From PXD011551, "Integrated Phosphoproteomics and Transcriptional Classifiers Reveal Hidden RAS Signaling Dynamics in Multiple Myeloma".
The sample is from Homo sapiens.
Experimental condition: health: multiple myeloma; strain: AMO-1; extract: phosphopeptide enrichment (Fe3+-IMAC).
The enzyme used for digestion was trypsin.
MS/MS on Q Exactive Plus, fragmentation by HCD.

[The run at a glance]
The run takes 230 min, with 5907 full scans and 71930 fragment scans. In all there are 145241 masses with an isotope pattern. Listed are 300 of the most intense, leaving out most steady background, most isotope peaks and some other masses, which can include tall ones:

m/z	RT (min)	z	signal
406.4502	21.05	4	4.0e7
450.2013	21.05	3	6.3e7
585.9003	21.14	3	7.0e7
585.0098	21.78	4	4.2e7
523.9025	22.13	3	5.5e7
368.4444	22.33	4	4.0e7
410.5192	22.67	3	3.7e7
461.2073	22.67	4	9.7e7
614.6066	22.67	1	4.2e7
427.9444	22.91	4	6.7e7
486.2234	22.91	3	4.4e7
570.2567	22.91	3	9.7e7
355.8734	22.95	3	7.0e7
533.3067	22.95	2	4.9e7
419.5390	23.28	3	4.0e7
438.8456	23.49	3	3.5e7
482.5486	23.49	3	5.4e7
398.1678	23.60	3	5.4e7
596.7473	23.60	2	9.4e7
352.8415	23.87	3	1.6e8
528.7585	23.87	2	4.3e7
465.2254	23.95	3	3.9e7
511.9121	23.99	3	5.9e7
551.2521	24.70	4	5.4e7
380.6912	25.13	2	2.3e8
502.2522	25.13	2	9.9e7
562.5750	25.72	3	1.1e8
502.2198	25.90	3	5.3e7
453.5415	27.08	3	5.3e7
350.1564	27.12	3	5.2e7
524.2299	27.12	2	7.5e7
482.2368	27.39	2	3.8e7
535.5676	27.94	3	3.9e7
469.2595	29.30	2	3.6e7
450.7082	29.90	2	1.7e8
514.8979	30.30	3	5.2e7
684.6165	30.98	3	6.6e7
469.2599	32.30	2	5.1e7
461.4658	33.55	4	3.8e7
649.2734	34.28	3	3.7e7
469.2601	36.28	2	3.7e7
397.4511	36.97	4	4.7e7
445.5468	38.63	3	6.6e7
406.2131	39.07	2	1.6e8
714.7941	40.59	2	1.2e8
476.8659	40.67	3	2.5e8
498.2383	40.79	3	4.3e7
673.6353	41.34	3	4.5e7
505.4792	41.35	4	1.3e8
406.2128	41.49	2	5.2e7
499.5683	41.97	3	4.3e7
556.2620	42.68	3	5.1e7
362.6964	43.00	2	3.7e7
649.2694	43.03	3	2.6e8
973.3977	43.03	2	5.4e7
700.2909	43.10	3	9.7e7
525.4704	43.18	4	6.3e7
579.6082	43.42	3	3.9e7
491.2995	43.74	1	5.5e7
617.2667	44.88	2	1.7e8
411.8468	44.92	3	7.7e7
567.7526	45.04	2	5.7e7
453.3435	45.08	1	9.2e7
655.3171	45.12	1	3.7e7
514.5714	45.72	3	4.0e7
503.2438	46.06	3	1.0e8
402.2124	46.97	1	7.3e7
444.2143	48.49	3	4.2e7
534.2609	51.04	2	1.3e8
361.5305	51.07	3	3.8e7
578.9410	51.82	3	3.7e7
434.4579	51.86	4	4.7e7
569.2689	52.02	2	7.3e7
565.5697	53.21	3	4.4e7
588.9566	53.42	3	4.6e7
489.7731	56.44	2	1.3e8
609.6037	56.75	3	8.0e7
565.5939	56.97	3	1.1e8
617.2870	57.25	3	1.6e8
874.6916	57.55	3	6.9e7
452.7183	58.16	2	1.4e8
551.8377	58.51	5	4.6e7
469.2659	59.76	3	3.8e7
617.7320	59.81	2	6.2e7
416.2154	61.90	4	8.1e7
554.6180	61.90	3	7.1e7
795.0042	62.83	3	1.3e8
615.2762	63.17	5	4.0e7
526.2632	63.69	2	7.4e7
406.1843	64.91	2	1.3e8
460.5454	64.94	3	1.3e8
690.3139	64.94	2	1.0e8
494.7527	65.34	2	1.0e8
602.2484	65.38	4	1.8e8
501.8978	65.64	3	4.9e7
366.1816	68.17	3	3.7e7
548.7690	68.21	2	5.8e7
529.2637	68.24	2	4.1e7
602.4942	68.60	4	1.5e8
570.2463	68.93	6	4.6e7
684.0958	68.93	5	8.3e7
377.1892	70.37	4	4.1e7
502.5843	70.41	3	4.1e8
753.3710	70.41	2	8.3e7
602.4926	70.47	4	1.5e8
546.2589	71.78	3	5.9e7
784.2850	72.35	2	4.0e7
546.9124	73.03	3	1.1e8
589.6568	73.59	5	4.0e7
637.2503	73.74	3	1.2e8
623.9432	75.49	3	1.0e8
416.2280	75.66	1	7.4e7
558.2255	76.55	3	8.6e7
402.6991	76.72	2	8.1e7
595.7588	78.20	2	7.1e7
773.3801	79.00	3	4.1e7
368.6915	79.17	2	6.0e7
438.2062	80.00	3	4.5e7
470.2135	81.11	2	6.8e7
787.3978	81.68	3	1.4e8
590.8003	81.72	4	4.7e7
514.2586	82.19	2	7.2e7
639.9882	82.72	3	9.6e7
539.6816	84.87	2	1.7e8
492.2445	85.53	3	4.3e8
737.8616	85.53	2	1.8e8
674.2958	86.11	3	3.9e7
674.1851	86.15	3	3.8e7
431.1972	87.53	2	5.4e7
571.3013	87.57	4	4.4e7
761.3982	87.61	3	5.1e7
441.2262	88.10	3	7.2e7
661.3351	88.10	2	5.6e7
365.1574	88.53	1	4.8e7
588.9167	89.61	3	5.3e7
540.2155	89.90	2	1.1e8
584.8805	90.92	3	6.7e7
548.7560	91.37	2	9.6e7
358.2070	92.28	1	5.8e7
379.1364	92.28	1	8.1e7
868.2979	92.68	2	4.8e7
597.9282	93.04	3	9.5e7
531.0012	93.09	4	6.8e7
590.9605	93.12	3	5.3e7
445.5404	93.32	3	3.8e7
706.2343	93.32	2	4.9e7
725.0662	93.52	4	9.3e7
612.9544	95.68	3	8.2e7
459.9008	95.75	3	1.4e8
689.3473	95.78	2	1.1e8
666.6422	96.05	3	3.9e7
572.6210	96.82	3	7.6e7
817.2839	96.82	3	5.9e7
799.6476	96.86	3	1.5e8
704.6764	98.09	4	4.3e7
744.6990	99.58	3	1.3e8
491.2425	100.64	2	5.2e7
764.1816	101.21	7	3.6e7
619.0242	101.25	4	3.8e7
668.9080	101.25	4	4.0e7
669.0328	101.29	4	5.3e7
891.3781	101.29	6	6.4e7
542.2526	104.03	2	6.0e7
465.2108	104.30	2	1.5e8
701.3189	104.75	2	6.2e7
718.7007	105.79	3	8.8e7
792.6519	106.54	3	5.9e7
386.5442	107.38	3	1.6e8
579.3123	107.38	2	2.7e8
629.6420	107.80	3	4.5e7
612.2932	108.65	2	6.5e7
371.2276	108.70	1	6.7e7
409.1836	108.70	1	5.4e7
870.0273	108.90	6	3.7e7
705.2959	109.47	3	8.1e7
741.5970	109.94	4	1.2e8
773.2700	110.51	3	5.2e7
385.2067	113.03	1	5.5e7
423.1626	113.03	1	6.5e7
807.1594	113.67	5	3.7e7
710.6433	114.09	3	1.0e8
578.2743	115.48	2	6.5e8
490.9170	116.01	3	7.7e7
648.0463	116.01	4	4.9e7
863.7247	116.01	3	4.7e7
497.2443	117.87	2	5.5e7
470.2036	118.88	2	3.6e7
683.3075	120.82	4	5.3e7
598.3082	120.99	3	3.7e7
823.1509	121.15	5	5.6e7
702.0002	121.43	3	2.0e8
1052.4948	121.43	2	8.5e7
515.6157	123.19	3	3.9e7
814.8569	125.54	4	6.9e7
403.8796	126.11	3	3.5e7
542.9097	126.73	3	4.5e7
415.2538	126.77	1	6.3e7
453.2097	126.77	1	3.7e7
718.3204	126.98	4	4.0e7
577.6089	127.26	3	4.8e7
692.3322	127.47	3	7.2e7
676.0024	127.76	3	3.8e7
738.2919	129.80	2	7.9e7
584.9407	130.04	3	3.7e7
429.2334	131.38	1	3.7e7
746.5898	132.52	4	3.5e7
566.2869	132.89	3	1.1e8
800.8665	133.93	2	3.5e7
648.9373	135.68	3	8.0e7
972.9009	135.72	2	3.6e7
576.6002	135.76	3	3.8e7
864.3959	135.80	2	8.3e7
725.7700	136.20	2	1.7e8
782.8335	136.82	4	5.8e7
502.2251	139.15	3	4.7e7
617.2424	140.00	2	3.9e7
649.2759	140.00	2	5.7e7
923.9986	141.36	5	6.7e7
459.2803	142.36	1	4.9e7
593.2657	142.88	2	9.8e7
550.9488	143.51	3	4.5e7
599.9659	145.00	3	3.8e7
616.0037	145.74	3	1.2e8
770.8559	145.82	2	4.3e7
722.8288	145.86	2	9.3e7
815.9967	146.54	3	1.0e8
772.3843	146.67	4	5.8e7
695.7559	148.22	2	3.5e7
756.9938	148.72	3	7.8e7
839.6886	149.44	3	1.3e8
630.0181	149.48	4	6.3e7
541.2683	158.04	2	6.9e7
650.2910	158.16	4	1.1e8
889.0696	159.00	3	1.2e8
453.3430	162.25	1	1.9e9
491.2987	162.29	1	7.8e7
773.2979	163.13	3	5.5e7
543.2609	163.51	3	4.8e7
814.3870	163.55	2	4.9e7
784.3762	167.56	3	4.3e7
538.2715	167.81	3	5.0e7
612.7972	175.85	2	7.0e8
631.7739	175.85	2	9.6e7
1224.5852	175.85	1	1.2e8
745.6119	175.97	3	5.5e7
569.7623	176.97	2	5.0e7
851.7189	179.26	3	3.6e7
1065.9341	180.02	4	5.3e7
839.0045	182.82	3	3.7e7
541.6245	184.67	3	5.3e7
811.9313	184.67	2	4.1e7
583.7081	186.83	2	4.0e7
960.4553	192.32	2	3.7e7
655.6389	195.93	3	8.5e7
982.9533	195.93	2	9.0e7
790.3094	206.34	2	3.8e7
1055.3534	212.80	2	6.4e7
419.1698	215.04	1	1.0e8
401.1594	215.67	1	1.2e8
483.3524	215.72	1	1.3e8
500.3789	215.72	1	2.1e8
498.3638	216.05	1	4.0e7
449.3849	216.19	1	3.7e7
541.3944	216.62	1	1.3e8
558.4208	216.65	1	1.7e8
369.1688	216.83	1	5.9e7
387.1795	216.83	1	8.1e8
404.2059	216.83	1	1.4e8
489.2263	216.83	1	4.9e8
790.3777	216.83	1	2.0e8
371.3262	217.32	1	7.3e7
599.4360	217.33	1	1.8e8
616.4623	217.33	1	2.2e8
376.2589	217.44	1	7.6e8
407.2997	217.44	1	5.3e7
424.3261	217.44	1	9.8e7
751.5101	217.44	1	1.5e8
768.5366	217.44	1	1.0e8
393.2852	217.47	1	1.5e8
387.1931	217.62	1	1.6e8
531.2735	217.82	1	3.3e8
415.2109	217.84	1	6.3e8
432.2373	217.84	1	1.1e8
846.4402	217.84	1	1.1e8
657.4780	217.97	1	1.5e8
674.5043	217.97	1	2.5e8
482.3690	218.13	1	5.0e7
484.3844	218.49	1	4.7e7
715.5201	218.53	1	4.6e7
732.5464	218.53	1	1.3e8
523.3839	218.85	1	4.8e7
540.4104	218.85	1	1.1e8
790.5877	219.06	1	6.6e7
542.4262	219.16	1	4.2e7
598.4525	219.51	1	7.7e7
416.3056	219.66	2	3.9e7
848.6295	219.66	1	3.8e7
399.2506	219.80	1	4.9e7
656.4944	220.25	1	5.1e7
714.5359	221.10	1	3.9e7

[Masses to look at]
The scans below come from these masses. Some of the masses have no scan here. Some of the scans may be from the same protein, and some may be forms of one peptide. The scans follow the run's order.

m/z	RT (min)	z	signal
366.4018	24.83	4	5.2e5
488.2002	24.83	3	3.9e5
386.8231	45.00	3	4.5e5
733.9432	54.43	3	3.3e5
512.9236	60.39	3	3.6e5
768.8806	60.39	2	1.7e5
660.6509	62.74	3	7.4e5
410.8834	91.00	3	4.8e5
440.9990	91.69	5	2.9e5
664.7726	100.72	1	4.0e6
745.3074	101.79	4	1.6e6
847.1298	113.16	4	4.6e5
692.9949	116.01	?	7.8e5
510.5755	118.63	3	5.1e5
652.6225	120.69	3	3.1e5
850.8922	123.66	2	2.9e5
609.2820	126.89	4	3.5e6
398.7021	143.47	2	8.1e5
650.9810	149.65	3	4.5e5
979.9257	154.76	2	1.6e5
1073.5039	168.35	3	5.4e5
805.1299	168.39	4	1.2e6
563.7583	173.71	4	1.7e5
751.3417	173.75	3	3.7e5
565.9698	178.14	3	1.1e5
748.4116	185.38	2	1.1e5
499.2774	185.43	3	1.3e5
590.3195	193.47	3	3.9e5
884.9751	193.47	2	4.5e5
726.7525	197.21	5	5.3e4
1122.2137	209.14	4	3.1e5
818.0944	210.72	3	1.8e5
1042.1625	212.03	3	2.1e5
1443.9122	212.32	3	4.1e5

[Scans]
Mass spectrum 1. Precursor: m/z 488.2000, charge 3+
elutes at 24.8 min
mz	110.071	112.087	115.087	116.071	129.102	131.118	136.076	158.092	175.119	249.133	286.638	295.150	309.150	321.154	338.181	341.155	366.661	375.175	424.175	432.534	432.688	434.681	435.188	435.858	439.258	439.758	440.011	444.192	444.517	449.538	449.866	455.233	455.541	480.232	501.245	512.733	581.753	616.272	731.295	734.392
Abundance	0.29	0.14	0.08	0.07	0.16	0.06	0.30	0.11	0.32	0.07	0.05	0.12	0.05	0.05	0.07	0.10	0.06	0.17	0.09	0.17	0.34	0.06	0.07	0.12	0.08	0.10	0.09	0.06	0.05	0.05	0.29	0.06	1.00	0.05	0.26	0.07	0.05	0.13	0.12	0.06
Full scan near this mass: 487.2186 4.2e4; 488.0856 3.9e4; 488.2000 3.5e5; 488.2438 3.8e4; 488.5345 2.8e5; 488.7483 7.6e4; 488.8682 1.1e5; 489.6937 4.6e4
Peptide call: S(ph)RDRHDDYYR, probability 99%
Fragment matches: imm H 110.071 | imm R-NH3 112.087 | imm Y 136.076 | y1-NH3 158.092 | y1 175.119 | b4-H3PO4²⁺ 249.133 | y2-NH3 321.154 | y2 338.181 | b3-H3PO4 341.155 | b6-H3PO4²⁺ 375.175 | y9³⁺ 432.534 | b7-H3PO4²⁺ 432.688 | y6²⁺ 434.681 | parent-H3PO4³⁺ 455.541 | y3 501.245 | y7²⁺ 512.733 | y4 616.272 | y5 731.295

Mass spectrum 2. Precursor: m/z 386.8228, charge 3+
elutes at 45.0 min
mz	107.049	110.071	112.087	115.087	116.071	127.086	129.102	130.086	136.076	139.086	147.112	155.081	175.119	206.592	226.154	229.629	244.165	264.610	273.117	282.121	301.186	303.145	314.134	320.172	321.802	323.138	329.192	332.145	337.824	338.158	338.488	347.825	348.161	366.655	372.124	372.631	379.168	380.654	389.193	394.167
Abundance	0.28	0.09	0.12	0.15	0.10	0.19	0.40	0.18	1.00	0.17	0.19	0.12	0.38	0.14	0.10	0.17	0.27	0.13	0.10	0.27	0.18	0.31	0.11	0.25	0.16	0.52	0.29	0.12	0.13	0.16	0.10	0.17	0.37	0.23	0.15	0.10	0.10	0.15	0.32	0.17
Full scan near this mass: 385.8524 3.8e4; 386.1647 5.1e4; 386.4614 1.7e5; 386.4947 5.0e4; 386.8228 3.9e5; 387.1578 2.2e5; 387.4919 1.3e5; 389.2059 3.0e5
Peptide call: RY(ph)NINY(ph)R, probability 45%
Fragment matches: imm R-NH3 112.087 | imm Y 136.076 | y1 175.119 | b4²⁺ 314.134 | y4²⁺ 323.138

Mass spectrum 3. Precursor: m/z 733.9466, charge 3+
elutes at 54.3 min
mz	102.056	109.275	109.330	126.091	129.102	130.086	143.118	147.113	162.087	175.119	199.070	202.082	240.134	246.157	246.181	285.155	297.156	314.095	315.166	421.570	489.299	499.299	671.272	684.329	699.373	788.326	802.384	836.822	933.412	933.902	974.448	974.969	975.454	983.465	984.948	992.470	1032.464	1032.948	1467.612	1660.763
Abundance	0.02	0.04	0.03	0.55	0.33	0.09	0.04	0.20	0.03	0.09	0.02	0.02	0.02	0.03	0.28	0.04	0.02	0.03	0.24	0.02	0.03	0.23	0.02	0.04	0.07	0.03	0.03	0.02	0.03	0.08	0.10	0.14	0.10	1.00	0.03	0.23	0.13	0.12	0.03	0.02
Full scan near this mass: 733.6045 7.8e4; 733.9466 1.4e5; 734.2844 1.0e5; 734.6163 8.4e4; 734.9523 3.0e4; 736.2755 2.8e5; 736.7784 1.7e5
Peptide call: no peptide assigned

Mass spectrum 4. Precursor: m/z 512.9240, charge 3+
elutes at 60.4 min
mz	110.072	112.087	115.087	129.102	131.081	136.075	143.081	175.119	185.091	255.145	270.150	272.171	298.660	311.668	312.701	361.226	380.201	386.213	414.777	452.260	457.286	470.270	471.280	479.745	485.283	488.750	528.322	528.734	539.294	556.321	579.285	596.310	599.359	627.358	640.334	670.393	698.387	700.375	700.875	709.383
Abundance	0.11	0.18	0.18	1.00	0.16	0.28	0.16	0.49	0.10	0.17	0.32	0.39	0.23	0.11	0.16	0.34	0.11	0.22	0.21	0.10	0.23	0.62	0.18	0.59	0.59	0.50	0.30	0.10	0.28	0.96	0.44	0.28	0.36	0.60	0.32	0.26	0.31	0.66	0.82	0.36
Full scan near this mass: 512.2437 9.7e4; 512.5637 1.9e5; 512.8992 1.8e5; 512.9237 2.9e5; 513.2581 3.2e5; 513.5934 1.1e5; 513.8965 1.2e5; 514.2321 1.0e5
Peptide call: RAASVAAATTS(ph)PTPR, probability 98%
Fragment matches: imm R-NH3 112.087 | y1 175.119 | y2-NH3 255.145 | b6-NH3²⁺ 270.150 | y2 272.171 | b4 386.213 | y4-H2O 452.260 | a5 457.286 | y4 470.270 | b5 485.283 | a6 528.322 | b6-NH3 539.294 | b6 556.321 | a7 599.359 | b7 627.358 | y6-H3PO4 640.334 | b8 698.387

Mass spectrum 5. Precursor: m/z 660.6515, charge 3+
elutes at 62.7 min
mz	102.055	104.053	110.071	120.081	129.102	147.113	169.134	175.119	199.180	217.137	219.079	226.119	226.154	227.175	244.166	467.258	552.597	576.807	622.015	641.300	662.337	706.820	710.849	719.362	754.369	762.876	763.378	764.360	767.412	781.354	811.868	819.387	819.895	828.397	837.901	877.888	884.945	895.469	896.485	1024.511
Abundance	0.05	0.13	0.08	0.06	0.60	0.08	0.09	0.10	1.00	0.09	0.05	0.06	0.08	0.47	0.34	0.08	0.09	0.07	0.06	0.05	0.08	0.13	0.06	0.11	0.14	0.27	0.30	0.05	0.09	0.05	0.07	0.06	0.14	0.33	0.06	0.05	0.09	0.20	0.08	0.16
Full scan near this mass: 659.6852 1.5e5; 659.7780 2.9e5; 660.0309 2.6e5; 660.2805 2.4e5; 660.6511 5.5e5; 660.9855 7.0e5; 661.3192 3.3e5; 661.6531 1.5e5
Peptide call: LLMSNGNKEGASGRPGS(ph)PK, probability 95%
Fragment matches: imm E 102.055 | imm M 104.053 | y1-H2O 129.102 | y1 147.113 | a2 199.180 | internal MS 219.079 | y2-H2O 226.154 | b2 227.175 | y2 244.166 | y5-H3PO4 467.258 | y12-H3PO4²⁺ 576.807 | y14-H3PO4²⁺ 662.337 | y15-H3PO4²⁺ 719.362 | y16-H3PO4²⁺ 762.876 | y16-H3PO4²⁺ M+1 763.378 | y8-H3PO4 767.412 | y16²⁺ 811.868 | b17-H3PO4²⁺ 819.895 | y17-H3PO4²⁺ 828.397 | y18-H3PO4²⁺ 884.945 | y10-H3PO4 895.469 | y11-H3PO4 1024.511

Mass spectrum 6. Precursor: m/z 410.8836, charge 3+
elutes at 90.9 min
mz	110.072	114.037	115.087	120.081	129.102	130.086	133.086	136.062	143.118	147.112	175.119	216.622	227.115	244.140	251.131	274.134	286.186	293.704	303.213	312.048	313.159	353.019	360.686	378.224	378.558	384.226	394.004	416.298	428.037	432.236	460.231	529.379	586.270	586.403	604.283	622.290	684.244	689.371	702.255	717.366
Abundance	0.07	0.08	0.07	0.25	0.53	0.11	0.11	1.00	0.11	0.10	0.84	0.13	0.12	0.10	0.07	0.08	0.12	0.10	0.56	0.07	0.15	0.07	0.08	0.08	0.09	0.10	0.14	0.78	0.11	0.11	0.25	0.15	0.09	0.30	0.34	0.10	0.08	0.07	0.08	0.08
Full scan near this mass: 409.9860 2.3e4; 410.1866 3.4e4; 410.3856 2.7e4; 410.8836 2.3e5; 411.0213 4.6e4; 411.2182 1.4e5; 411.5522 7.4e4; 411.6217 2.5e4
Peptide call: SRS(ph)FSGLIKR, probability 95%
Fragment matches: imm F 120.081 | y1 175.119 | b2-NH3 227.115 | b2 244.140 | b5-H3PO4²⁺ 274.134 | y2-NH3 286.186 | y5²⁺ 293.704 | y2 303.213 | b3-H3PO4 313.159 | parent-H3PO4³⁺ 378.224 | parent-H3PO4³⁺ M+1 378.558 | y3 416.298 | b4-H3PO4 460.231 | y4 529.379 | y5 586.403 | b6-H3PO4 604.283 | b6-H2O 684.244 | b6 702.255 | b7-H3PO4 717.366

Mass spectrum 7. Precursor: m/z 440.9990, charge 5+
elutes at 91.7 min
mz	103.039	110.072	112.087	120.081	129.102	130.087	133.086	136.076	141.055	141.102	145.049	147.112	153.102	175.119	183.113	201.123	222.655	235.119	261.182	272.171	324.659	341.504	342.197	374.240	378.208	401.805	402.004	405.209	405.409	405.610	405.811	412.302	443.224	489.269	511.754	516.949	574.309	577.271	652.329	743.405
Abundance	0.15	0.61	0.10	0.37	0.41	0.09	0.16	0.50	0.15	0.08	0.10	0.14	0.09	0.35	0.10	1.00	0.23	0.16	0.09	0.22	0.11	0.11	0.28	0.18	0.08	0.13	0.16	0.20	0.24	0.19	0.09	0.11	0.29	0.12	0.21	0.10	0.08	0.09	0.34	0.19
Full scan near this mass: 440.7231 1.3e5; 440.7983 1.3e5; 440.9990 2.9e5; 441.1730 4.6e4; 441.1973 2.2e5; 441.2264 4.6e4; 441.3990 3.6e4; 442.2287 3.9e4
Peptide call: not identified

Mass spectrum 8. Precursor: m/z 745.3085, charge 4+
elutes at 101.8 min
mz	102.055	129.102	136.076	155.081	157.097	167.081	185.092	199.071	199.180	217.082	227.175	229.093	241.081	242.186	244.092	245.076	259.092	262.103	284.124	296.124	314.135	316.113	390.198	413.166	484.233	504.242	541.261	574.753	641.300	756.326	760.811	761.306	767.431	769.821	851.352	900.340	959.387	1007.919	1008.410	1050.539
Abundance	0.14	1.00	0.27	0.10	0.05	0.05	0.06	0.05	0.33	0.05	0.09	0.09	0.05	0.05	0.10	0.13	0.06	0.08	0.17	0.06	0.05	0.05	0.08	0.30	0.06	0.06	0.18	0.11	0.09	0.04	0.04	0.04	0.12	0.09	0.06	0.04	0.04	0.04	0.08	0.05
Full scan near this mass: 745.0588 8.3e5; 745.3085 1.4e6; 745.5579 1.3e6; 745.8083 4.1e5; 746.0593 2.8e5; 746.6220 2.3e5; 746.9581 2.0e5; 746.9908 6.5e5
Peptide call: LLKPGEEPSEYT(ph)DEEDT(ph)KDHNKQD at M+1, probability 40% or LLKPGEEPSEY(ph)TDEEDT(ph)KDHNKQD at M+1, probability 30% or LLKPGEEPS(ph)EYTDEEDT(ph)KDHNKQD at M+1, probability 10% or LLKPGEEPSEY(ph)T(ph)DEEDTKDHNKQD at M+1, probability 5%
The peaks do not settle the modification site.
Fragment matches, taking the likeliest candidate: imm E 102.055 | imm Y 136.076 | a2 199.180 | b2 227.175 | y2-H2O 244.092 | y2-NH3 245.076 | y2 262.103 | internal PGE 284.124 | internal EPS-H2O 296.124 | internal EPS 314.135 | internal GEE 316.113 | y3 390.198 | internal PGEE 413.166 | y8-H3PO4²⁺ 484.233 | y4 504.242 | y5 641.300 | y6 756.326 | b7 767.431 | y14-H3PO4²⁺ 900.340

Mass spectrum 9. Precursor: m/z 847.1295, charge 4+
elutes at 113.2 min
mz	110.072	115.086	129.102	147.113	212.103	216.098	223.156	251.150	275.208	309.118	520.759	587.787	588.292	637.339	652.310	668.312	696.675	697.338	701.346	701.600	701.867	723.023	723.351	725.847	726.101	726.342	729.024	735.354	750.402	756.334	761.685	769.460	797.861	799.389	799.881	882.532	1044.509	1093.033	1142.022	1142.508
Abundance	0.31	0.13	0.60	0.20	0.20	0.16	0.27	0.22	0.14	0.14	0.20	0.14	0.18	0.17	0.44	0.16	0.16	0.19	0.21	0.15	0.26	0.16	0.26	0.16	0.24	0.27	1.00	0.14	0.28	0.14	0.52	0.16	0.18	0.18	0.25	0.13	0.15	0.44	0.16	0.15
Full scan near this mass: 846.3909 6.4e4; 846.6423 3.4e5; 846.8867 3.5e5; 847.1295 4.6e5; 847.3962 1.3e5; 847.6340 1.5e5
Peptide call: NPNQSSQVMDPPTARPTEPES(ph)PKNDREGPQ at M+2, probability 55%
Fragment matches: b2 212.103 | b3-NH3 309.118 | y9²⁺ 520.759 | y12-H3PO4²⁺ 668.312 | b7 756.334 | y20³⁺ 761.685 | y19-H3PO4²⁺ 1044.509 | y20-H3PO4²⁺ 1093.033 | y20²⁺ 1142.022

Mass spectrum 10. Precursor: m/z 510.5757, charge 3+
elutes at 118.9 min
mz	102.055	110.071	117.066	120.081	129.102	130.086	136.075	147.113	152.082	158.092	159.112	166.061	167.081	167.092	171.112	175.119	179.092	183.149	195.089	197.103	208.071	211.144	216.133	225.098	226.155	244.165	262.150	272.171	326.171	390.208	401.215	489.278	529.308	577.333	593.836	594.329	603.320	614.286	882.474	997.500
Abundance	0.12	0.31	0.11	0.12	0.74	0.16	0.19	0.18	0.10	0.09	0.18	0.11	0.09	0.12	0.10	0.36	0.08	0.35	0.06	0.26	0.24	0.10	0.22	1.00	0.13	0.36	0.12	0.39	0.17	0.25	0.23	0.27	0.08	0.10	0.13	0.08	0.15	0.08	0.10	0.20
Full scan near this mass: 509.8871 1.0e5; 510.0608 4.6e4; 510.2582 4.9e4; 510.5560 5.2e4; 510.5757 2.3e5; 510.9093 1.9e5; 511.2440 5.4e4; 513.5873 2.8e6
Peptide call: SHPLDLS(ph)PNVQSR, probability 99%
Fragment matches: imm H 110.071 | y1-NH3 158.092 | y1 175.119 | a2 197.103 | b2 225.098 | y2 262.150 | internal PLD 326.171 | y3 390.208 | y4 489.278 | y5 603.320 | y8-H3PO4 882.474 | y9-H3PO4 997.500

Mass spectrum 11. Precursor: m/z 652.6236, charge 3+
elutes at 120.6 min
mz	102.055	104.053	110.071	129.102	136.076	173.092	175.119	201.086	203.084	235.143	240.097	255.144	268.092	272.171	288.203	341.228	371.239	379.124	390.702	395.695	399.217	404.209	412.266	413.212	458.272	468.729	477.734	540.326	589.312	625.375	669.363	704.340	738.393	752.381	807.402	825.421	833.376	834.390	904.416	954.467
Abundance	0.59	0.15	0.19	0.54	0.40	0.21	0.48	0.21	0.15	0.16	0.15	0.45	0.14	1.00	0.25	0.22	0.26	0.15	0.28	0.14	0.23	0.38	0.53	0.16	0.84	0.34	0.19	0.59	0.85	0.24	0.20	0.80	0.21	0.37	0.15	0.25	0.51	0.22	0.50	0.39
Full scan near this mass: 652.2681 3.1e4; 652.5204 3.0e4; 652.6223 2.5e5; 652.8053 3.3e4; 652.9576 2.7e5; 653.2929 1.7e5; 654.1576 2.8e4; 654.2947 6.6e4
Peptide call: RLAAQES(ph)SEAEDMSVPR, probability 75% or RLAAQESS(ph)EAEDMSVPR, probability 25%
The peaks do not settle the modification site.
Fragment matches, taking the likeliest candidate: imm E 102.055 | imm M 104.053 | internal EA-CO 173.092 | y1 175.119 | internal EA 201.086 | y2-NH3 255.144 | y2 272.171 | b3 341.228 | y3 371.239 | b4 412.266 | b8-H3PO4²⁺ 413.212 | y4 458.272 | b9-H3PO4²⁺ 477.734 | b5 540.326 | y5 589.312 | b6 669.363 | y6 704.340 | b7-H3PO4 738.393 | b8-H3PO4 825.421 | y7 833.376 | y8 904.416 | b9-H3PO4 954.467

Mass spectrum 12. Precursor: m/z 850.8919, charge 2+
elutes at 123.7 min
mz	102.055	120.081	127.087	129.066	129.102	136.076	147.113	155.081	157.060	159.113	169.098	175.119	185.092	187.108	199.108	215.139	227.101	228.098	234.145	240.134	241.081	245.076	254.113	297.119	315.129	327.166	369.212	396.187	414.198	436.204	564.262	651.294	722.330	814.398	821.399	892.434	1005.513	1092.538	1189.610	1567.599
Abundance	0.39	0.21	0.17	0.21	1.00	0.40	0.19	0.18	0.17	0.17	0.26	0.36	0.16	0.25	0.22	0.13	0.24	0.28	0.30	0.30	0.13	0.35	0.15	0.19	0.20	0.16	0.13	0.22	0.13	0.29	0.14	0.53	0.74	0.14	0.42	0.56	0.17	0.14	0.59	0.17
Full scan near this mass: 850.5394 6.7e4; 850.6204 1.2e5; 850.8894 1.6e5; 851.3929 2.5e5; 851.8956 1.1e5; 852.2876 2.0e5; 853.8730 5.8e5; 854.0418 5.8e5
Peptide call: VSASS(ph)PSLAVASQSDSK, probability 60% or VSAS(ph)SPSLAVASQSDSK, probability 30%
The peaks do not settle the modification site.
Fragment matches, taking the likeliest candidate: y1-H2O 129.102 | y1 147.113 | a2 159.113 | b2-H2O 169.098 | internal PS 185.092 | b2 187.108 | y2 234.145 | b3-H2O 240.134 | b4-H2O 327.166 | internal PSLA 369.212 | b5-H3PO4 414.198 | y4 436.204 | y5 564.262 | y6 651.294 | y7 722.330 | y8 821.399 | y9 892.434 | y10 1005.513 | y12 1189.610

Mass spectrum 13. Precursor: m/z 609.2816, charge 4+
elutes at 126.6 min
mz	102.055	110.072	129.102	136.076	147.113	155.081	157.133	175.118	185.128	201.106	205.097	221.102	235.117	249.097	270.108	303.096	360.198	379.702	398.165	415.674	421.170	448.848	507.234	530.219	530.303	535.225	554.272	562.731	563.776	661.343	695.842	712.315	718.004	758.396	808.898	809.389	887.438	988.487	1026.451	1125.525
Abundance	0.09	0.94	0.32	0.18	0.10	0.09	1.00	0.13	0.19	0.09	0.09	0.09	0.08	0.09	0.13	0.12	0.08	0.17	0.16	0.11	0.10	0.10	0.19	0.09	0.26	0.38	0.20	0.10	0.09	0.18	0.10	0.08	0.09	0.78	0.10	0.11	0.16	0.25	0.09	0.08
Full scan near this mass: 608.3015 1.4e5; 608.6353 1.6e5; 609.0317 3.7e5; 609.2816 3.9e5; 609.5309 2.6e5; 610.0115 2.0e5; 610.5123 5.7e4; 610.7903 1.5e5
Peptide call: no reliable match

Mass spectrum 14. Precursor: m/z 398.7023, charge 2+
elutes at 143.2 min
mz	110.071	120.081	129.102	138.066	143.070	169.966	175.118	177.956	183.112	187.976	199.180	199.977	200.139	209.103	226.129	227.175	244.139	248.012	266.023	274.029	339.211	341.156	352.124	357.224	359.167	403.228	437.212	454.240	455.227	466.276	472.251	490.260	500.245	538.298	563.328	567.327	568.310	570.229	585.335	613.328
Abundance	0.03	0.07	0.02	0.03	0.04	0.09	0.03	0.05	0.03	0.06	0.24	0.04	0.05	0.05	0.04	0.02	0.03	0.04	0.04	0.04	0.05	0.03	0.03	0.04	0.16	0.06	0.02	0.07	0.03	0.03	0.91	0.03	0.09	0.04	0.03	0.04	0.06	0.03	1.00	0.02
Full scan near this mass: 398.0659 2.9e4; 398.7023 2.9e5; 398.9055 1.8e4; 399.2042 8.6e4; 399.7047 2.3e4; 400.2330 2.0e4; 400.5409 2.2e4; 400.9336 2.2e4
Peptide call: LIS(ph)GQAK, probability 95%
Fragment matches: y1-H2O 129.102 | a2 199.180 | y2-H2O 200.139 | b2 227.175 | y4 403.228 | y5-H3PO4 472.251 | y5 570.229 | y6-H3PO4 585.335

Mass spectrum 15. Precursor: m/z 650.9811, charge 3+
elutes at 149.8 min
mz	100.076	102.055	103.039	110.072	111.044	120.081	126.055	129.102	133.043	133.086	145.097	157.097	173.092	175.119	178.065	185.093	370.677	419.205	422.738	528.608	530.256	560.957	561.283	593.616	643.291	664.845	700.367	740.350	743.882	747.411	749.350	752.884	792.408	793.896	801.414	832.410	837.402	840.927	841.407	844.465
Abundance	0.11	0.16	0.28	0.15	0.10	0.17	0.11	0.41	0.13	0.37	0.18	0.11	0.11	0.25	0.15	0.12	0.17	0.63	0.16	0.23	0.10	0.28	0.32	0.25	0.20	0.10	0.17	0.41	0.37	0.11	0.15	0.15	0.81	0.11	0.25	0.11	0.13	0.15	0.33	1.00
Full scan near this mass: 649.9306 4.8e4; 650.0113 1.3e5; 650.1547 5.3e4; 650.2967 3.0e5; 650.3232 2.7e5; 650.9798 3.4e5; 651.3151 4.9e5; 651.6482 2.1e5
Peptide call: ATPPSAMGRAS(ph)PPLFQSR, probability 90%
Fragment matches: imm F 120.081 | a2 145.097 | internal PS-CO 157.097 | b2 173.092 | y1 175.119 | internal PS 185.093 | y7²⁺ 422.738 | y16³⁺ 593.616 | y12-H3PO4²⁺ 664.845 | y13-H3PO4²⁺ 700.367 | y13-H2O²⁺ 740.350 | y14-H3PO4²⁺ 743.882 | y6 747.411 | y13²⁺ 749.350 | y15-H3PO4²⁺ 792.408 | y16-H3PO4²⁺ 840.927 | y15²⁺ 841.407 | y7 844.465

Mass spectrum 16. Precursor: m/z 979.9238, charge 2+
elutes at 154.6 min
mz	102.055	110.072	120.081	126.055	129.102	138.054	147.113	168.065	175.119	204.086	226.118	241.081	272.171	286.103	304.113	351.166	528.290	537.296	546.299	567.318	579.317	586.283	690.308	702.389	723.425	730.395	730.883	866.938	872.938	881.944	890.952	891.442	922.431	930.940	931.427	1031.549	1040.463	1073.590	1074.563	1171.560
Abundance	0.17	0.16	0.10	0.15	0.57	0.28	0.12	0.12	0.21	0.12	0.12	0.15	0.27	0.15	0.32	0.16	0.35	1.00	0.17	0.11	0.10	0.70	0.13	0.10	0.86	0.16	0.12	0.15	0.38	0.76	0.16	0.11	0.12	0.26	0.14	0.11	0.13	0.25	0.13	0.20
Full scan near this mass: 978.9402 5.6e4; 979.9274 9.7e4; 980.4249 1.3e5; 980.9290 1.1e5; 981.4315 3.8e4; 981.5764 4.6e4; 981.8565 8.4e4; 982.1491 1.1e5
Peptide call: STDVGFT(ph)PPSS(ph)PPTRPR, probability 75% or STDVGFT(ph)PPS(ph)SPPTRPR, probability 10%
The peaks do not settle the modification site.
Fragment matches, taking the likeliest candidate: imm F 120.081 | y1 175.119 | y2 272.171 | b3-H2O 286.103 | b3 304.113 | y10-H3PO4²⁺ 537.296 | y10²⁺ 586.283 | b7-H3PO4 690.308 | y6 723.425 | parent-H3PO4²⁺ 930.940 | y10-H3PO4 1073.590 | y10 1171.560

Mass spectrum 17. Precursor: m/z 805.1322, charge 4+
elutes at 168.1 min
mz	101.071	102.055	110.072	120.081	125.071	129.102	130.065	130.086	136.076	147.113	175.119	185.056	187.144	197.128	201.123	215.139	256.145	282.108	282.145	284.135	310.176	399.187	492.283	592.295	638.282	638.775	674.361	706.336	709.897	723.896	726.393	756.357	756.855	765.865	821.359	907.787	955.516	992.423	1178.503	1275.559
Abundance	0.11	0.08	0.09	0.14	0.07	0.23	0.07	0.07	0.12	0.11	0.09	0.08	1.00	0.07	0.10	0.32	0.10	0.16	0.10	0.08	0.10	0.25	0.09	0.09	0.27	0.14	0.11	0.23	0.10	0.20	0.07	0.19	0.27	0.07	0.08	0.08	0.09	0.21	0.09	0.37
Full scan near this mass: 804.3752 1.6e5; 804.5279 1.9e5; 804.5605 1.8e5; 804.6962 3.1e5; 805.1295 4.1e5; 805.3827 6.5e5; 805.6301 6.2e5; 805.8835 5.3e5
Peptide call: TLSDPPS(ph)PLPHGPPNKGAVPWGNDGGPSSSSK, probability 65% or TLS(ph)DPPSPLPHGPPNKGAVPWGNDGGPSSSSK, probability 25%
The peaks do not settle the modification site.
Fragment matches, taking the likeliest candidate: imm H 110.072 | y1-H2O 129.102 | y1-NH3 130.086 | y1 147.113 | a2 187.144 | b2-H2O 197.128 | internal LS 201.123 | b2 215.139 | b4-H2O 399.187 | y6 592.295 | y13²⁺ 638.282 | y8 706.336 | y9 821.359 | y11 992.423 | y12 1178.503 | y13 1275.559

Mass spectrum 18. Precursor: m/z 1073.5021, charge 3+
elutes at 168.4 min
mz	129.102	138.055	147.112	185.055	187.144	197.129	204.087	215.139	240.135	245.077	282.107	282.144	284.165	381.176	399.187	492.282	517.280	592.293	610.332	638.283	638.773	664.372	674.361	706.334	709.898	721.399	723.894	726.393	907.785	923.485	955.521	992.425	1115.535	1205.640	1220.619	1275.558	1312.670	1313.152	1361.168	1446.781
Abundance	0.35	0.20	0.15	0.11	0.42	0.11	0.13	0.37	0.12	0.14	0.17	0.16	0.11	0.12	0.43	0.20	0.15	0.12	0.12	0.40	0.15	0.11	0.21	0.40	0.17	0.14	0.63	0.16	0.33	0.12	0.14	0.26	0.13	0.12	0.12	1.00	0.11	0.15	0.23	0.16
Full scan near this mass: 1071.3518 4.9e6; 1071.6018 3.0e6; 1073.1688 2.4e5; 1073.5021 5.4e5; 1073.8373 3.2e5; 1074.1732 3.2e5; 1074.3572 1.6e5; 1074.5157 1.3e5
Peptide call: TLS(ph)DPPSPLPHGPPNKGAVPWGNDGGPSSSSK at M+1, probability 60% or TLSDPPS(ph)PLPHGPPNKGAVPWGNDGGPSSSSK at M+1, probability 20% or T(ph)LSDPPSPLPHGPPNKGAVPWGNDGGPSSSSK at M+1, probability 5%
The peaks do not settle the modification site.
Fragment matches, taking the likeliest candidate: y1-H2O 129.102 | y1 147.112 | a2 187.144 | b2-H2O 197.129 | b2 215.139 | internal PPS 282.144 | b4-H3PO4 399.187 | internal PPSPL 492.282 | y6 592.293 | y13²⁺ 638.283 | y8 706.334 | y11 992.425 | y23²⁺ 1115.535 | y13 1275.558 | b27-H3PO4²⁺ 1313.152 | y28²⁺ 1361.168

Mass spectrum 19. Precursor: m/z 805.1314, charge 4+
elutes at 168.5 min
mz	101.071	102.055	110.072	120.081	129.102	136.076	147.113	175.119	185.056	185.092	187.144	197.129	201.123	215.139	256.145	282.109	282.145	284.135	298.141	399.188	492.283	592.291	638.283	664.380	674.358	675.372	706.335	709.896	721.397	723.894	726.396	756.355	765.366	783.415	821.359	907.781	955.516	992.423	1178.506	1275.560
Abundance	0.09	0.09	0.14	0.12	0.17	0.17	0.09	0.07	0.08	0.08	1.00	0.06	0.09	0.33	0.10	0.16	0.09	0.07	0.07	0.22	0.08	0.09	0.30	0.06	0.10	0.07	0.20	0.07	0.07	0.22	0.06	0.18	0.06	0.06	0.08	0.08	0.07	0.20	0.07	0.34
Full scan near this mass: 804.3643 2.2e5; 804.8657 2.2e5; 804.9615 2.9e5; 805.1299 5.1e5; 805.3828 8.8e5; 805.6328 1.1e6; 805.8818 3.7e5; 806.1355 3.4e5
Peptide call: TLSDPPS(ph)PLPHGPPNKGAVPWGNDGGPSSSSK, probability 65% or TLS(ph)DPPSPLPHGPPNKGAVPWGNDGGPSSSSK, probability 25%
The peaks do not settle the modification site.
Fragment matches, taking the likeliest candidate: imm H 110.072 | y1-H2O 129.102 | y1 147.113 | internal PS 185.092 | a2 187.144 | b2-H2O 197.129 | internal LS 201.123 | b2 215.139 | b4-H2O 399.188 | y6 592.291 | y13²⁺ 638.283 | y8 706.335 | y9 821.359 | y11 992.423 | y12 1178.506 | y13 1275.560

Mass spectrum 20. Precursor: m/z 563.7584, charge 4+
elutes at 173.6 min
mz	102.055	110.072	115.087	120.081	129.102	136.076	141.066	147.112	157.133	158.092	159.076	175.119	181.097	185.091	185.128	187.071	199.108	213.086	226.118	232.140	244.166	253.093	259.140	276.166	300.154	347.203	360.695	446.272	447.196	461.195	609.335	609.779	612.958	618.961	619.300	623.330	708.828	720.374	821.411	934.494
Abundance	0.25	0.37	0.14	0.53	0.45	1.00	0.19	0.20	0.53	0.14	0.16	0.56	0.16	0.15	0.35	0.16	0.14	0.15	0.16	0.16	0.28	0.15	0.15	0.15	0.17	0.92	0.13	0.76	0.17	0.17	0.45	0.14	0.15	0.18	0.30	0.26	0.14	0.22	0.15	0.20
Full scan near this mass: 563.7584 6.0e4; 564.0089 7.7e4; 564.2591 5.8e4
Peptide call: IADPEHDHTGFLT(ph)EYVATR, probability 95%
Fragment matches: imm E 102.055 | imm H 110.072 | imm F 120.081 | imm Y 136.076 | internal TG-H2O 141.066 | a2 157.133 | y1-NH3 158.092 | internal TG 159.076 | y1 175.119 | internal DP-CO 185.091 | b2 185.128 | internal AD 187.071 | internal DP 213.086 | internal HD 253.093 | y2-NH3 259.140 | y2 276.166 | b3 300.154 | y3 347.203 | y4 446.272 | y5 609.335 | y10-H2O²⁺ 609.779 | b13-H3PO4²⁺ 708.828 | y7-H3PO4 821.411 | y8-H3PO4 934.494

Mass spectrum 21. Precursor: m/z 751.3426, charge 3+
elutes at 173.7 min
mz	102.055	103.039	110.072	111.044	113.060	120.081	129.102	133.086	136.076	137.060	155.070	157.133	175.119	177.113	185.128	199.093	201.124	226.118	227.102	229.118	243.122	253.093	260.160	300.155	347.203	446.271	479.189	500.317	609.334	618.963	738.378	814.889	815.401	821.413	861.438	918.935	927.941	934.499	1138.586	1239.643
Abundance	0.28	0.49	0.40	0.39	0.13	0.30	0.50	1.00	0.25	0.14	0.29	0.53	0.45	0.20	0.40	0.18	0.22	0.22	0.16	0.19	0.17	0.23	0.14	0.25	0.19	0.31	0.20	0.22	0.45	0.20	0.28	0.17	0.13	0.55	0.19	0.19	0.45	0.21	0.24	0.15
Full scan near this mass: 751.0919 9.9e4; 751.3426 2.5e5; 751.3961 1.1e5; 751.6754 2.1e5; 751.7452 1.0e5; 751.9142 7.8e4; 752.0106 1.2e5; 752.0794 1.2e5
The same neutral mass as scan 20, in a different charge state and at about the same time. Shared peaks include scan 20's b2, b3, y1, y3, y4 and y5.
Peptide call: IADPEHDHTGFLT(ph)EYVATR, probability 99%
Fragment matches: imm E 102.055 | imm H 110.072 | imm F 120.081 | imm Y 136.076 | a2 157.133 | y1 175.119 | b2 185.128 | internal PE 227.102 | internal HD 253.093 | b3 300.155 | y3 347.203 | y4 446.271 | internal DPEH 479.189 | y5 609.334 | y6 738.378 | y14-H3PO4²⁺ 814.889 | y7-H3PO4 821.413 | y16-H3PO4²⁺ 927.941 | y8-H3PO4 934.499 | y10-H3PO4 1138.586 | y11-H3PO4 1239.643

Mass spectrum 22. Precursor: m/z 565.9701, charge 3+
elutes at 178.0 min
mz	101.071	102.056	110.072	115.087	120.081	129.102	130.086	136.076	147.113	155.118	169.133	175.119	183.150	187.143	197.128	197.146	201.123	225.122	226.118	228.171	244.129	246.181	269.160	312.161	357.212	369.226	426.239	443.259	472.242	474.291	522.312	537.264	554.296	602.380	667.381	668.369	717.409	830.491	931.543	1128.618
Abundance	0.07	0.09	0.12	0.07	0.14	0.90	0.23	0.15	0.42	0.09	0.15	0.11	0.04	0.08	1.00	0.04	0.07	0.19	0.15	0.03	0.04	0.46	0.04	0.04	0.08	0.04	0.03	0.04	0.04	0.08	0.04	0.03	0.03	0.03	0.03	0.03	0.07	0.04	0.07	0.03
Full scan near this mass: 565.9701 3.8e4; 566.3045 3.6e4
Peptide call: (ac)-S(ph)LSNKLTLDKLDVK, probability 75% or (ac)-SLS(ph)NKLTLDKLDVK, probability 25%
The peaks do not settle the modification site.
Fragment matches, taking the likeliest candidate: y1-H2O 129.102 | y1-NH3 130.086 | y1 147.113 | b2-H3PO4 225.122 | y2-H2O 228.171 | y2 246.181 | internal LDK 357.212 | internal LSNK 443.259 | internal DKLD 472.242 | y4 474.291 | b5-H3PO4 554.296 | y5 602.380 | b6-H3PO4 667.381 | y6 717.409 | y7 830.491 | y8 931.543

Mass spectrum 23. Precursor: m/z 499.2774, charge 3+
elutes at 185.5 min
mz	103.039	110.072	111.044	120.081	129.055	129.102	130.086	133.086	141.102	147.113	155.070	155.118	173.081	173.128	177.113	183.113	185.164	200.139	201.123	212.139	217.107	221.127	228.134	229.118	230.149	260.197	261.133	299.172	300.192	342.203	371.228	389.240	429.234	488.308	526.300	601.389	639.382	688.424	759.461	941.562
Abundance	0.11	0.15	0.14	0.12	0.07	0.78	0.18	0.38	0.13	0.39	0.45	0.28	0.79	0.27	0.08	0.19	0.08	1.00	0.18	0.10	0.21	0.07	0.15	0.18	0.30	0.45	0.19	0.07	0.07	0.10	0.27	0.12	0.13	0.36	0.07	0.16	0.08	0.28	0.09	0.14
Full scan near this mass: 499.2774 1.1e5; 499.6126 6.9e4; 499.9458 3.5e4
Peptide call: NITKS(ph)LASLVEIK, probability 85% or NIT(ph)KSLASLVEIK, probability 10%
The peaks do not settle the modification site.
Fragment matches, taking the likeliest candidate: y1-H2O 129.102 | y1-NH3 130.086 | y1 147.113 | a2 200.139 | b2 228.134 | y2 260.197 | internal SLV 300.192 | internal LVE 342.203 | y3-H2O 371.228 | y3 389.240 | internal SLVE 429.234 | y4 488.308 | b5-H3PO4 526.300 | y5 601.389 | b6-H3PO4 639.382 | y6 688.424 | y7 759.461 | y9-H3PO4 941.562

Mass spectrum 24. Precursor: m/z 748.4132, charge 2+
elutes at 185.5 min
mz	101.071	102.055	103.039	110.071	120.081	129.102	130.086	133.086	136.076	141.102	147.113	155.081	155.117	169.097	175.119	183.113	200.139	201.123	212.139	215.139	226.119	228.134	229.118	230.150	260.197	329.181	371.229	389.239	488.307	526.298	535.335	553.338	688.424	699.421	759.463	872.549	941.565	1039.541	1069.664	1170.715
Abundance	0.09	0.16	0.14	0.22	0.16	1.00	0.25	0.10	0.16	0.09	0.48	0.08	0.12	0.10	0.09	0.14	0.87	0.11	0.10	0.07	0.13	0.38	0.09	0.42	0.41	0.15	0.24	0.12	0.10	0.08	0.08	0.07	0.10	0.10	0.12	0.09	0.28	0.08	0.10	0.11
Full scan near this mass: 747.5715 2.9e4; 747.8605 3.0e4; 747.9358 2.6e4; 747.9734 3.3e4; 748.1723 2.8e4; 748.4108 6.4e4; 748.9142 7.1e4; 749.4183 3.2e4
The same neutral mass as scan 23, in a different charge state and at about the same time. Shared peaks include that scan's b2, y1, y2, y3, y4, y6 and y7.
Peptide call: NITKS(ph)LASLVEIK, probability 99%
Fragment matches: imm E 102.055 | y1-H2O 129.102 | y1-NH3 130.086 | y1 147.113 | internal SL-H2O 183.113 | a2 200.139 | internal SL 201.123 | internal TK-H2O 212.139 | internal IT 215.139 | b2 228.134 | internal VE 229.118 | internal TK 230.150 | y2 260.197 | b3 329.181 | y3-H2O 371.229 | y3 389.239 | y4 488.307 | b5-H3PO4 526.298 | y10-H3PO4²⁺ 535.335 | y6 688.424 | parent-H3PO4²⁺ 699.421 | y7 759.463 | y8 872.549 | y9-H3PO4 941.565 | y9 1039.541 | y10-H3PO4 1069.664 | y11-H3PO4 1170.715

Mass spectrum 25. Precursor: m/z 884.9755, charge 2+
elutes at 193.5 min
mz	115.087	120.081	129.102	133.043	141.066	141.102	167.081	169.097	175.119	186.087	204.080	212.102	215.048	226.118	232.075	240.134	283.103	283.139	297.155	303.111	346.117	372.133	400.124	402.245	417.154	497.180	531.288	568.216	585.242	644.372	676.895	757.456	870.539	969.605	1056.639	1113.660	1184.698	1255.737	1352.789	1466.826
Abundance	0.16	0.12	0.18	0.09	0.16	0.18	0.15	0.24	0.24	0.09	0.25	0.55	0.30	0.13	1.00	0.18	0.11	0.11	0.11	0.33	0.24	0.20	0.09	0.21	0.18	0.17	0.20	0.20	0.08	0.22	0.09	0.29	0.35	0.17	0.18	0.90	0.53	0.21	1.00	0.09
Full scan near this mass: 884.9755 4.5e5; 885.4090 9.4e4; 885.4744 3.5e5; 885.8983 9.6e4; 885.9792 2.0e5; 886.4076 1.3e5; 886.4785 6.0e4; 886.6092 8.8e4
Peptide call: AC(cam)ANPAAGSVILLENLR, probability 99%
Fragment matches: imm C(cam) 133.043 | internal PA-CO 141.102 | internal PA 169.097 | y1 175.119 | internal AN 186.087 | a2 204.080 | internal NP 212.102 | b2 232.075 | internal PAA 240.134 | internal ANP 283.139 | internal PAAG 297.155 | b3 303.111 | internal C(cam)AN 346.117 | b4-NH3 400.124 | y3 402.245 | b4 417.154 | b5-NH3 497.180 | y4 531.288 | b6-NH3 568.216 | b6 585.242 | y5 644.372 | y13²⁺ 676.895 | y6 757.456 | y7 870.539 | y8 969.605 | y9 1056.639 | y10 1113.660 | y11 1184.698 | y12 1255.737 | y13 1352.789 | y14 1466.826

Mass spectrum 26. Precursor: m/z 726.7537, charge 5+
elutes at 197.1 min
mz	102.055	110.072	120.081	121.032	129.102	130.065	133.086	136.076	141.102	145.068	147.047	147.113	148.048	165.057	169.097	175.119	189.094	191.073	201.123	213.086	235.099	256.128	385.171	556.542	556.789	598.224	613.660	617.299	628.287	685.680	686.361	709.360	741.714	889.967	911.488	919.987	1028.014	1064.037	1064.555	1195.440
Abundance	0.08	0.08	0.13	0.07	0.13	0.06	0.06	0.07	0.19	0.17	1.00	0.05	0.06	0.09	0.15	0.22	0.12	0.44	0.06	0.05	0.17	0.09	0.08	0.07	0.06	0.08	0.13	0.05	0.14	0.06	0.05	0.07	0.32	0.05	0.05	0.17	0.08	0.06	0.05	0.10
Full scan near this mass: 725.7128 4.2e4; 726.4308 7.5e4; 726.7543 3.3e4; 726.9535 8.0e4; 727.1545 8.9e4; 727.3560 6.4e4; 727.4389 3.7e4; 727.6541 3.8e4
Peptide call: (ac)-MNRTT(ph)PDQELVPASEPVWERPWSVEEIRR, probability 70% or (ac)-MNRT(ph)TPDQELVPASEPVWERPWSVEEIRR, probability 15%
The peaks do not settle the modification site.
Fragment matches, taking the likeliest candidate: imm E 102.055 | y1 175.119 | internal PAS 256.128 | internal PASE 385.171 | b9²⁺ 598.224 | y14³⁺ 613.660 | b5-H3PO4 628.287 | y16³⁺ 685.680 | y17³⁺ 709.360 | y18³⁺ 741.714 | y14²⁺ 919.987 | y16²⁺ 1028.014 | b9 1195.440

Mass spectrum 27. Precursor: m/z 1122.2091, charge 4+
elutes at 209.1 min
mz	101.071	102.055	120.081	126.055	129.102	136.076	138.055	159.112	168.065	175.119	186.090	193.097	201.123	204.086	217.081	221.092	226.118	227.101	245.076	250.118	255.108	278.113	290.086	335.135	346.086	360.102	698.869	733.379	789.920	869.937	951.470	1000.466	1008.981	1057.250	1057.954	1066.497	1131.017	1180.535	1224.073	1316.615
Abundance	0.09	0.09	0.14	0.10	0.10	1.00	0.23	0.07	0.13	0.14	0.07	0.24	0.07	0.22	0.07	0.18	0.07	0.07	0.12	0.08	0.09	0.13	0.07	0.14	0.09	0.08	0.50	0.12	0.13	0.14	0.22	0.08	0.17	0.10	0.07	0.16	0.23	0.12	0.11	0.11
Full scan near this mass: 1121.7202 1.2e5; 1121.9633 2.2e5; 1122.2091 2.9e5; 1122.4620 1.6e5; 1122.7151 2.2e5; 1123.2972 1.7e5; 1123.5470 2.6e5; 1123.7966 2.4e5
Peptide call: GYNYDEDFEDDDLYGQSVEDDYC(cam)IS(ph)PSTAAQFIYSRR at M+2, probability 85%
Fragment matches: imm Q 101.071 | imm E 102.055 | imm F 120.081 | imm Y 136.076 | y1 175.119 | a2 193.097 | internal DE-CO 217.081 | b2 221.092 | internal DE 245.076 | internal YN-CO 250.118 | internal YN 278.113 | b3 335.135 | internal DDD 346.086 | internal DED 360.102 | y12²⁺ 698.869 | y13-H3PO4²⁺ 733.379 | y14-H3PO4²⁺ 789.920 | y15-H3PO4²⁺ 869.937 | y16-H3PO4²⁺ 951.470 | y16²⁺ 1000.466 | y17-H3PO4²⁺ 1008.981 | y18-H3PO4²⁺ 1066.497 | y19-H3PO4²⁺ 1131.017 | y21-H3PO4²⁺ 1224.073 | y23-H3PO4²⁺ 1316.615

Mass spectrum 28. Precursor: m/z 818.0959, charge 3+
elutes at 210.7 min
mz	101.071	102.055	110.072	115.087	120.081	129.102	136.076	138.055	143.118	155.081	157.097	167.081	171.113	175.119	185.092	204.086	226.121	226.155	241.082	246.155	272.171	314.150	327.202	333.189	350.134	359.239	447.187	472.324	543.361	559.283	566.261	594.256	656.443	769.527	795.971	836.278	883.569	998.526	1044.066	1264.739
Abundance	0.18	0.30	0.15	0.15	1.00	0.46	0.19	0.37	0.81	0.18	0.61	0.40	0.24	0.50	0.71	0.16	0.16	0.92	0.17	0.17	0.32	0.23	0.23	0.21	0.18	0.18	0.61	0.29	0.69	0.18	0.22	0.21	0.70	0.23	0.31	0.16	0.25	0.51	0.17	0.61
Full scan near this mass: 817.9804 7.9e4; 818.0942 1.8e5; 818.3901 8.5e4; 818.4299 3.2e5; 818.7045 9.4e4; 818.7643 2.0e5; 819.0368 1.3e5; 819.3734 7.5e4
Peptide call: AVPSFDFPKTPSS(ph)QNLLALLAR, probability 50% or AVPSFDFPKTPS(ph)SQNLLALLAR, probability 40% or AVPSFDFPKT(ph)PSSQNLLALLAR, probability 5%
The peaks do not settle the modification site.
Fragment matches, taking the likeliest candidate: imm Q 101.071 | imm F 120.081 | a2 143.118 | internal PS-CO 157.097 | internal PS-H2O 167.081 | b2 171.113 | y1 175.119 | internal PS 185.092 | internal PK 226.155 | y2 246.155 | internal PKT 327.202 | internal SFD 350.134 | y3 359.239 | internal PSFD 447.187 | y4 472.324 | y5 543.361 | internal PSFDF 594.256 | y6 656.443 | y7 769.527 | y15-H3PO4²⁺ 795.971 | y8 883.569 | b19-H3PO4²⁺ 998.526 | y19-H3PO4²⁺ 1044.066 | y12-H3PO4 1264.739

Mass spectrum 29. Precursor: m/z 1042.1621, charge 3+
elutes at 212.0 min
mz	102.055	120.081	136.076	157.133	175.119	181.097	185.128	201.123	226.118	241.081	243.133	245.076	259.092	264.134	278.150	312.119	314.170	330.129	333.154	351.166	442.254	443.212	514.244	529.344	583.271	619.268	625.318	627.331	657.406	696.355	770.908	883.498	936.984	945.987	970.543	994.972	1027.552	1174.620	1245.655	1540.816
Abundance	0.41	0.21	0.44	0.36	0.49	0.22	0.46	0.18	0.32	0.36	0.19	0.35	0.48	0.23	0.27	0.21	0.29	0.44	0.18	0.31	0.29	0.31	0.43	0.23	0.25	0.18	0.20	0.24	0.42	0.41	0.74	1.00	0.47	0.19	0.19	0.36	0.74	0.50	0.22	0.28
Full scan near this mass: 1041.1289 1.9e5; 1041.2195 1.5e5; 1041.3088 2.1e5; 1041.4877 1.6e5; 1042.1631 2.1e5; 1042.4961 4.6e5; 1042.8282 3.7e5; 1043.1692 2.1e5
Peptide call: ALEEALSIQT(ph)PPSS(ph)PPTAFGSPEGAGALLR, probability 55% or ALEEALS(ph)IQTPPSS(ph)PPTAFGSPEGAGALLR, probability 25% or ALEEALSIQT(ph)PPS(ph)SPPTAFGSPEGAGALLR, probability 10% or ALEEALS(ph)IQTPPS(ph)SPPTAFGSPEGAGALLR, probability 5%
The peaks do not settle the modification site.
Fragment matches, taking the likeliest candidate: imm E 102.055 | imm F 120.081 | a2 157.133 | y1 175.119 | b2 185.128 | internal LS 201.123 | internal EE-H2O 241.081 | internal LE 243.133 | internal EE 259.092 | internal EEA-H2O 312.119 | b3 314.170 | internal EEA 330.129 | y9²⁺ 442.254 | b4 443.212 | b5 514.244 | y5 529.344 | b6 627.331 | y7 657.406 | b7-H2O 696.355 | y16²⁺ 770.908 | y9 883.498 | y20-H3PO4²⁺ 945.987 | y10 970.543 | y20²⁺ 994.972 | y11 1027.552 | y12 1174.620 | y13 1245.655 | y16 1540.816

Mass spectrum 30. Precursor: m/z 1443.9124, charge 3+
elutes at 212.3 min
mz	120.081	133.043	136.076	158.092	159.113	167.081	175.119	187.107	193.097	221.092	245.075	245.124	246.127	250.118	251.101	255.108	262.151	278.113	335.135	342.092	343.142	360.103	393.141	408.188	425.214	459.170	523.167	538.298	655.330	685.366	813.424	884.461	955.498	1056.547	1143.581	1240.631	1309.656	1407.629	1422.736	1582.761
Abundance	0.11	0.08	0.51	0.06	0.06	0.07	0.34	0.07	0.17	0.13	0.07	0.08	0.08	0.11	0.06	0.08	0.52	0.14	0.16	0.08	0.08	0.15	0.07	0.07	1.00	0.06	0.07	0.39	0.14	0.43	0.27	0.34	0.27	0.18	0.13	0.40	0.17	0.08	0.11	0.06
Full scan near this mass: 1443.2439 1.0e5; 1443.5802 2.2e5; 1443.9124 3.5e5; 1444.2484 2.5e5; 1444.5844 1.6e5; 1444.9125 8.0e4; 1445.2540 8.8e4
Peptide call: GYNYDEDFEDDDLYGQSVEDDYC(cam)IS(ph)PSTAAQFIYSR at M+2, probability 85%
Fragment matches: imm F 120.081 | imm C(cam) 133.043 | imm Y 136.076 | y1-NH3 158.092 | internal SV-CO 159.113 | y1 175.119 | internal SV 187.107 | a2 193.097 | b2 221.092 | internal DE 245.075 | y2-NH3 245.124 | internal YN-CO 250.118 | internal YS 251.101 | y2 262.151 | internal YN 278.113 | b3 335.135 | internal DED-H2O 342.092 | internal DED 360.103 | internal NYD 393.141 | y3-NH3 408.188 | y3 425.214 | internal DDDL 459.170 | internal YDED 523.167 | y4 538.298 | y12-H3PO4²⁺ 655.330 | y5 685.366 | y6 813.424 | y7 884.461 | y8 955.498 | y9 1056.547 | y10 1143.581 | y11 1240.631 | y12-H3PO4 1309.656 | y12 1407.629 | y13-H3PO4 1422.736 | y14-H3PO4 1582.761

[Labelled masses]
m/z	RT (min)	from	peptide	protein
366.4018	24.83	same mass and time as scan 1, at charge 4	S(ph)RDRHDDYYR	CPSF6
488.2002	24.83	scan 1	S(ph)RDRHDDYYR	CPSF6
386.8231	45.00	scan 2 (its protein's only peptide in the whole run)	RY(ph)NINY(ph)R (only a guess)	TFEC, if the peptide is right (rests on one peptide)
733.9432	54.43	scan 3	not assigned	-
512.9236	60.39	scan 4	RAASVAAATTS(ph)PTPR	ZNF652
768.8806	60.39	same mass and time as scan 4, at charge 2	RAASVAAATTS(ph)PTPR	ZNF652
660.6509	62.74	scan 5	LLMSNGNKEGASGRPGS(ph)PK	TNIP1
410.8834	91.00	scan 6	SRS(ph)FSGLIKR	ARHGAP19
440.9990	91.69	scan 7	not assigned	-
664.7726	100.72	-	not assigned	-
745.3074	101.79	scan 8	LLKPGEEPSEYT(ph)DEEDT(ph)KDHNKQD at M+1 (site uncertain)	PGRMC2
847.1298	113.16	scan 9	NPNQSSQVMDPPTARPTEPES(ph)PKNDREGPQ at M+2 (uncertain)	TNIP1, if the peptide is right
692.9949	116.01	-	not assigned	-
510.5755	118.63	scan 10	SHPLDLS(ph)PNVQSR	ASAP1
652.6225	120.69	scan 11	RLAAQES(ph)SEAEDMSVPR (site uncertain)	WASHC2C
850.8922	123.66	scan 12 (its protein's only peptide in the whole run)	VSASS(ph)PSLAVASQSDSK (site uncertain)	NR3C1 (rests on one peptide)
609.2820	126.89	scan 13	not assigned	-
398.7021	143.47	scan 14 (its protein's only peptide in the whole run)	LIS(ph)GQAK	PARPBP (rests on one peptide)
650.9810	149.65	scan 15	ATPPSAMGRAS(ph)PPLFQSR	PER2
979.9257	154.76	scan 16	STDVGFT(ph)PPSS(ph)PPTRPR (site uncertain)	KIF21B
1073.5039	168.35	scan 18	TLS(ph)DPPSPLPHGPPNKGAVPWGNDGGPSSSSK at M+1 (site uncertain)	ASAP1
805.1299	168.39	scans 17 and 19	TLSDPPS(ph)PLPHGPPNKGAVPWGNDGGPSSSSK (site uncertain)	ASAP1
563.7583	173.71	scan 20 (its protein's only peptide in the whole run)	IADPEHDHTGFLT(ph)EYVATR	MAPK3 (rests on one peptide)
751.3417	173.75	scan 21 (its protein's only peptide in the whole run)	IADPEHDHTGFLT(ph)EYVATR	MAPK3 (rests on one peptide)
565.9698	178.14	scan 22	(ac)-S(ph)LSNKLTLDKLDVK (site uncertain)	PGK1
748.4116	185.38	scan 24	NITKS(ph)LASLVEIK	KIF21B
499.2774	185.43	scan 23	NITKS(ph)LASLVEIK (site uncertain)	KIF21B
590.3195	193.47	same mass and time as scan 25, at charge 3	AC(cam)ANPAAGSVILLENLR	PGK1
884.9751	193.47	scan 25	AC(cam)ANPAAGSVILLENLR	PGK1
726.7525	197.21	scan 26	(ac)-MNRTT(ph)PDQELVPASEPVWERPWSVEEIRR (site uncertain)	WASHC2C
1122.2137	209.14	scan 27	GYNYDEDFEDDDLYGQSVEDDYC(cam)IS(ph)PSTAAQFIYSRR at M+2	HBS1L
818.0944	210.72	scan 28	AVPSFDFPKTPSS(ph)QNLLALLAR (site uncertain)	ULK1
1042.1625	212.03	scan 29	ALEEALSIQT(ph)PPSS(ph)PPTAFGSPEGAGALLR (site uncertain)	TNIP1
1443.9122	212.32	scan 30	GYNYDEDFEDDDLYGQSVEDDYC(cam)IS(ph)PSTAAQFIYSR at M+2	HBS1L

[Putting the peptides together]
- Scans 5 and 29: 2 peptides of TNFAIP3-interacting protein 1 (TNIP1, Q15025). These scans cover residues 250-268 and 422-451 of its 636 residues. Scan 9 may belong here too.
- Scans 10, 17, 18 and 19: 2 peptides of Arf-GAP with SH3 domain, ANK repeat and PH domain-containing protein 1 (ASAP1, Q9ULH1). These scans cover residues 837-868 and 1021-1033 of its 1129 residues.
- Scans 11 and 26: 2 peptides of WASH complex subunit 2C (WASHC2C, Q9Y4E1). These scans cover residues 2-30 and 1047-1063 of its 1341 residues.
- Scans 16, 23 and 24: 2 peptides of Kinesin-like protein KIF21B (KIF21B, O75037). These scans cover residues 1163-1175 and 1231-1247 of its 1637 residues.
- Scans 22 and 25: 2 peptides of Phosphoglycerate kinase 1 (PGK1, P00558). These scans cover residues 2-15 and 107-123 of its 417 residues.
- Scans 27 and 30: 2 peptides of HBS1-like protein (HBS1L, Q9Y450). These scans cover residues 9-45 of its 684 residues.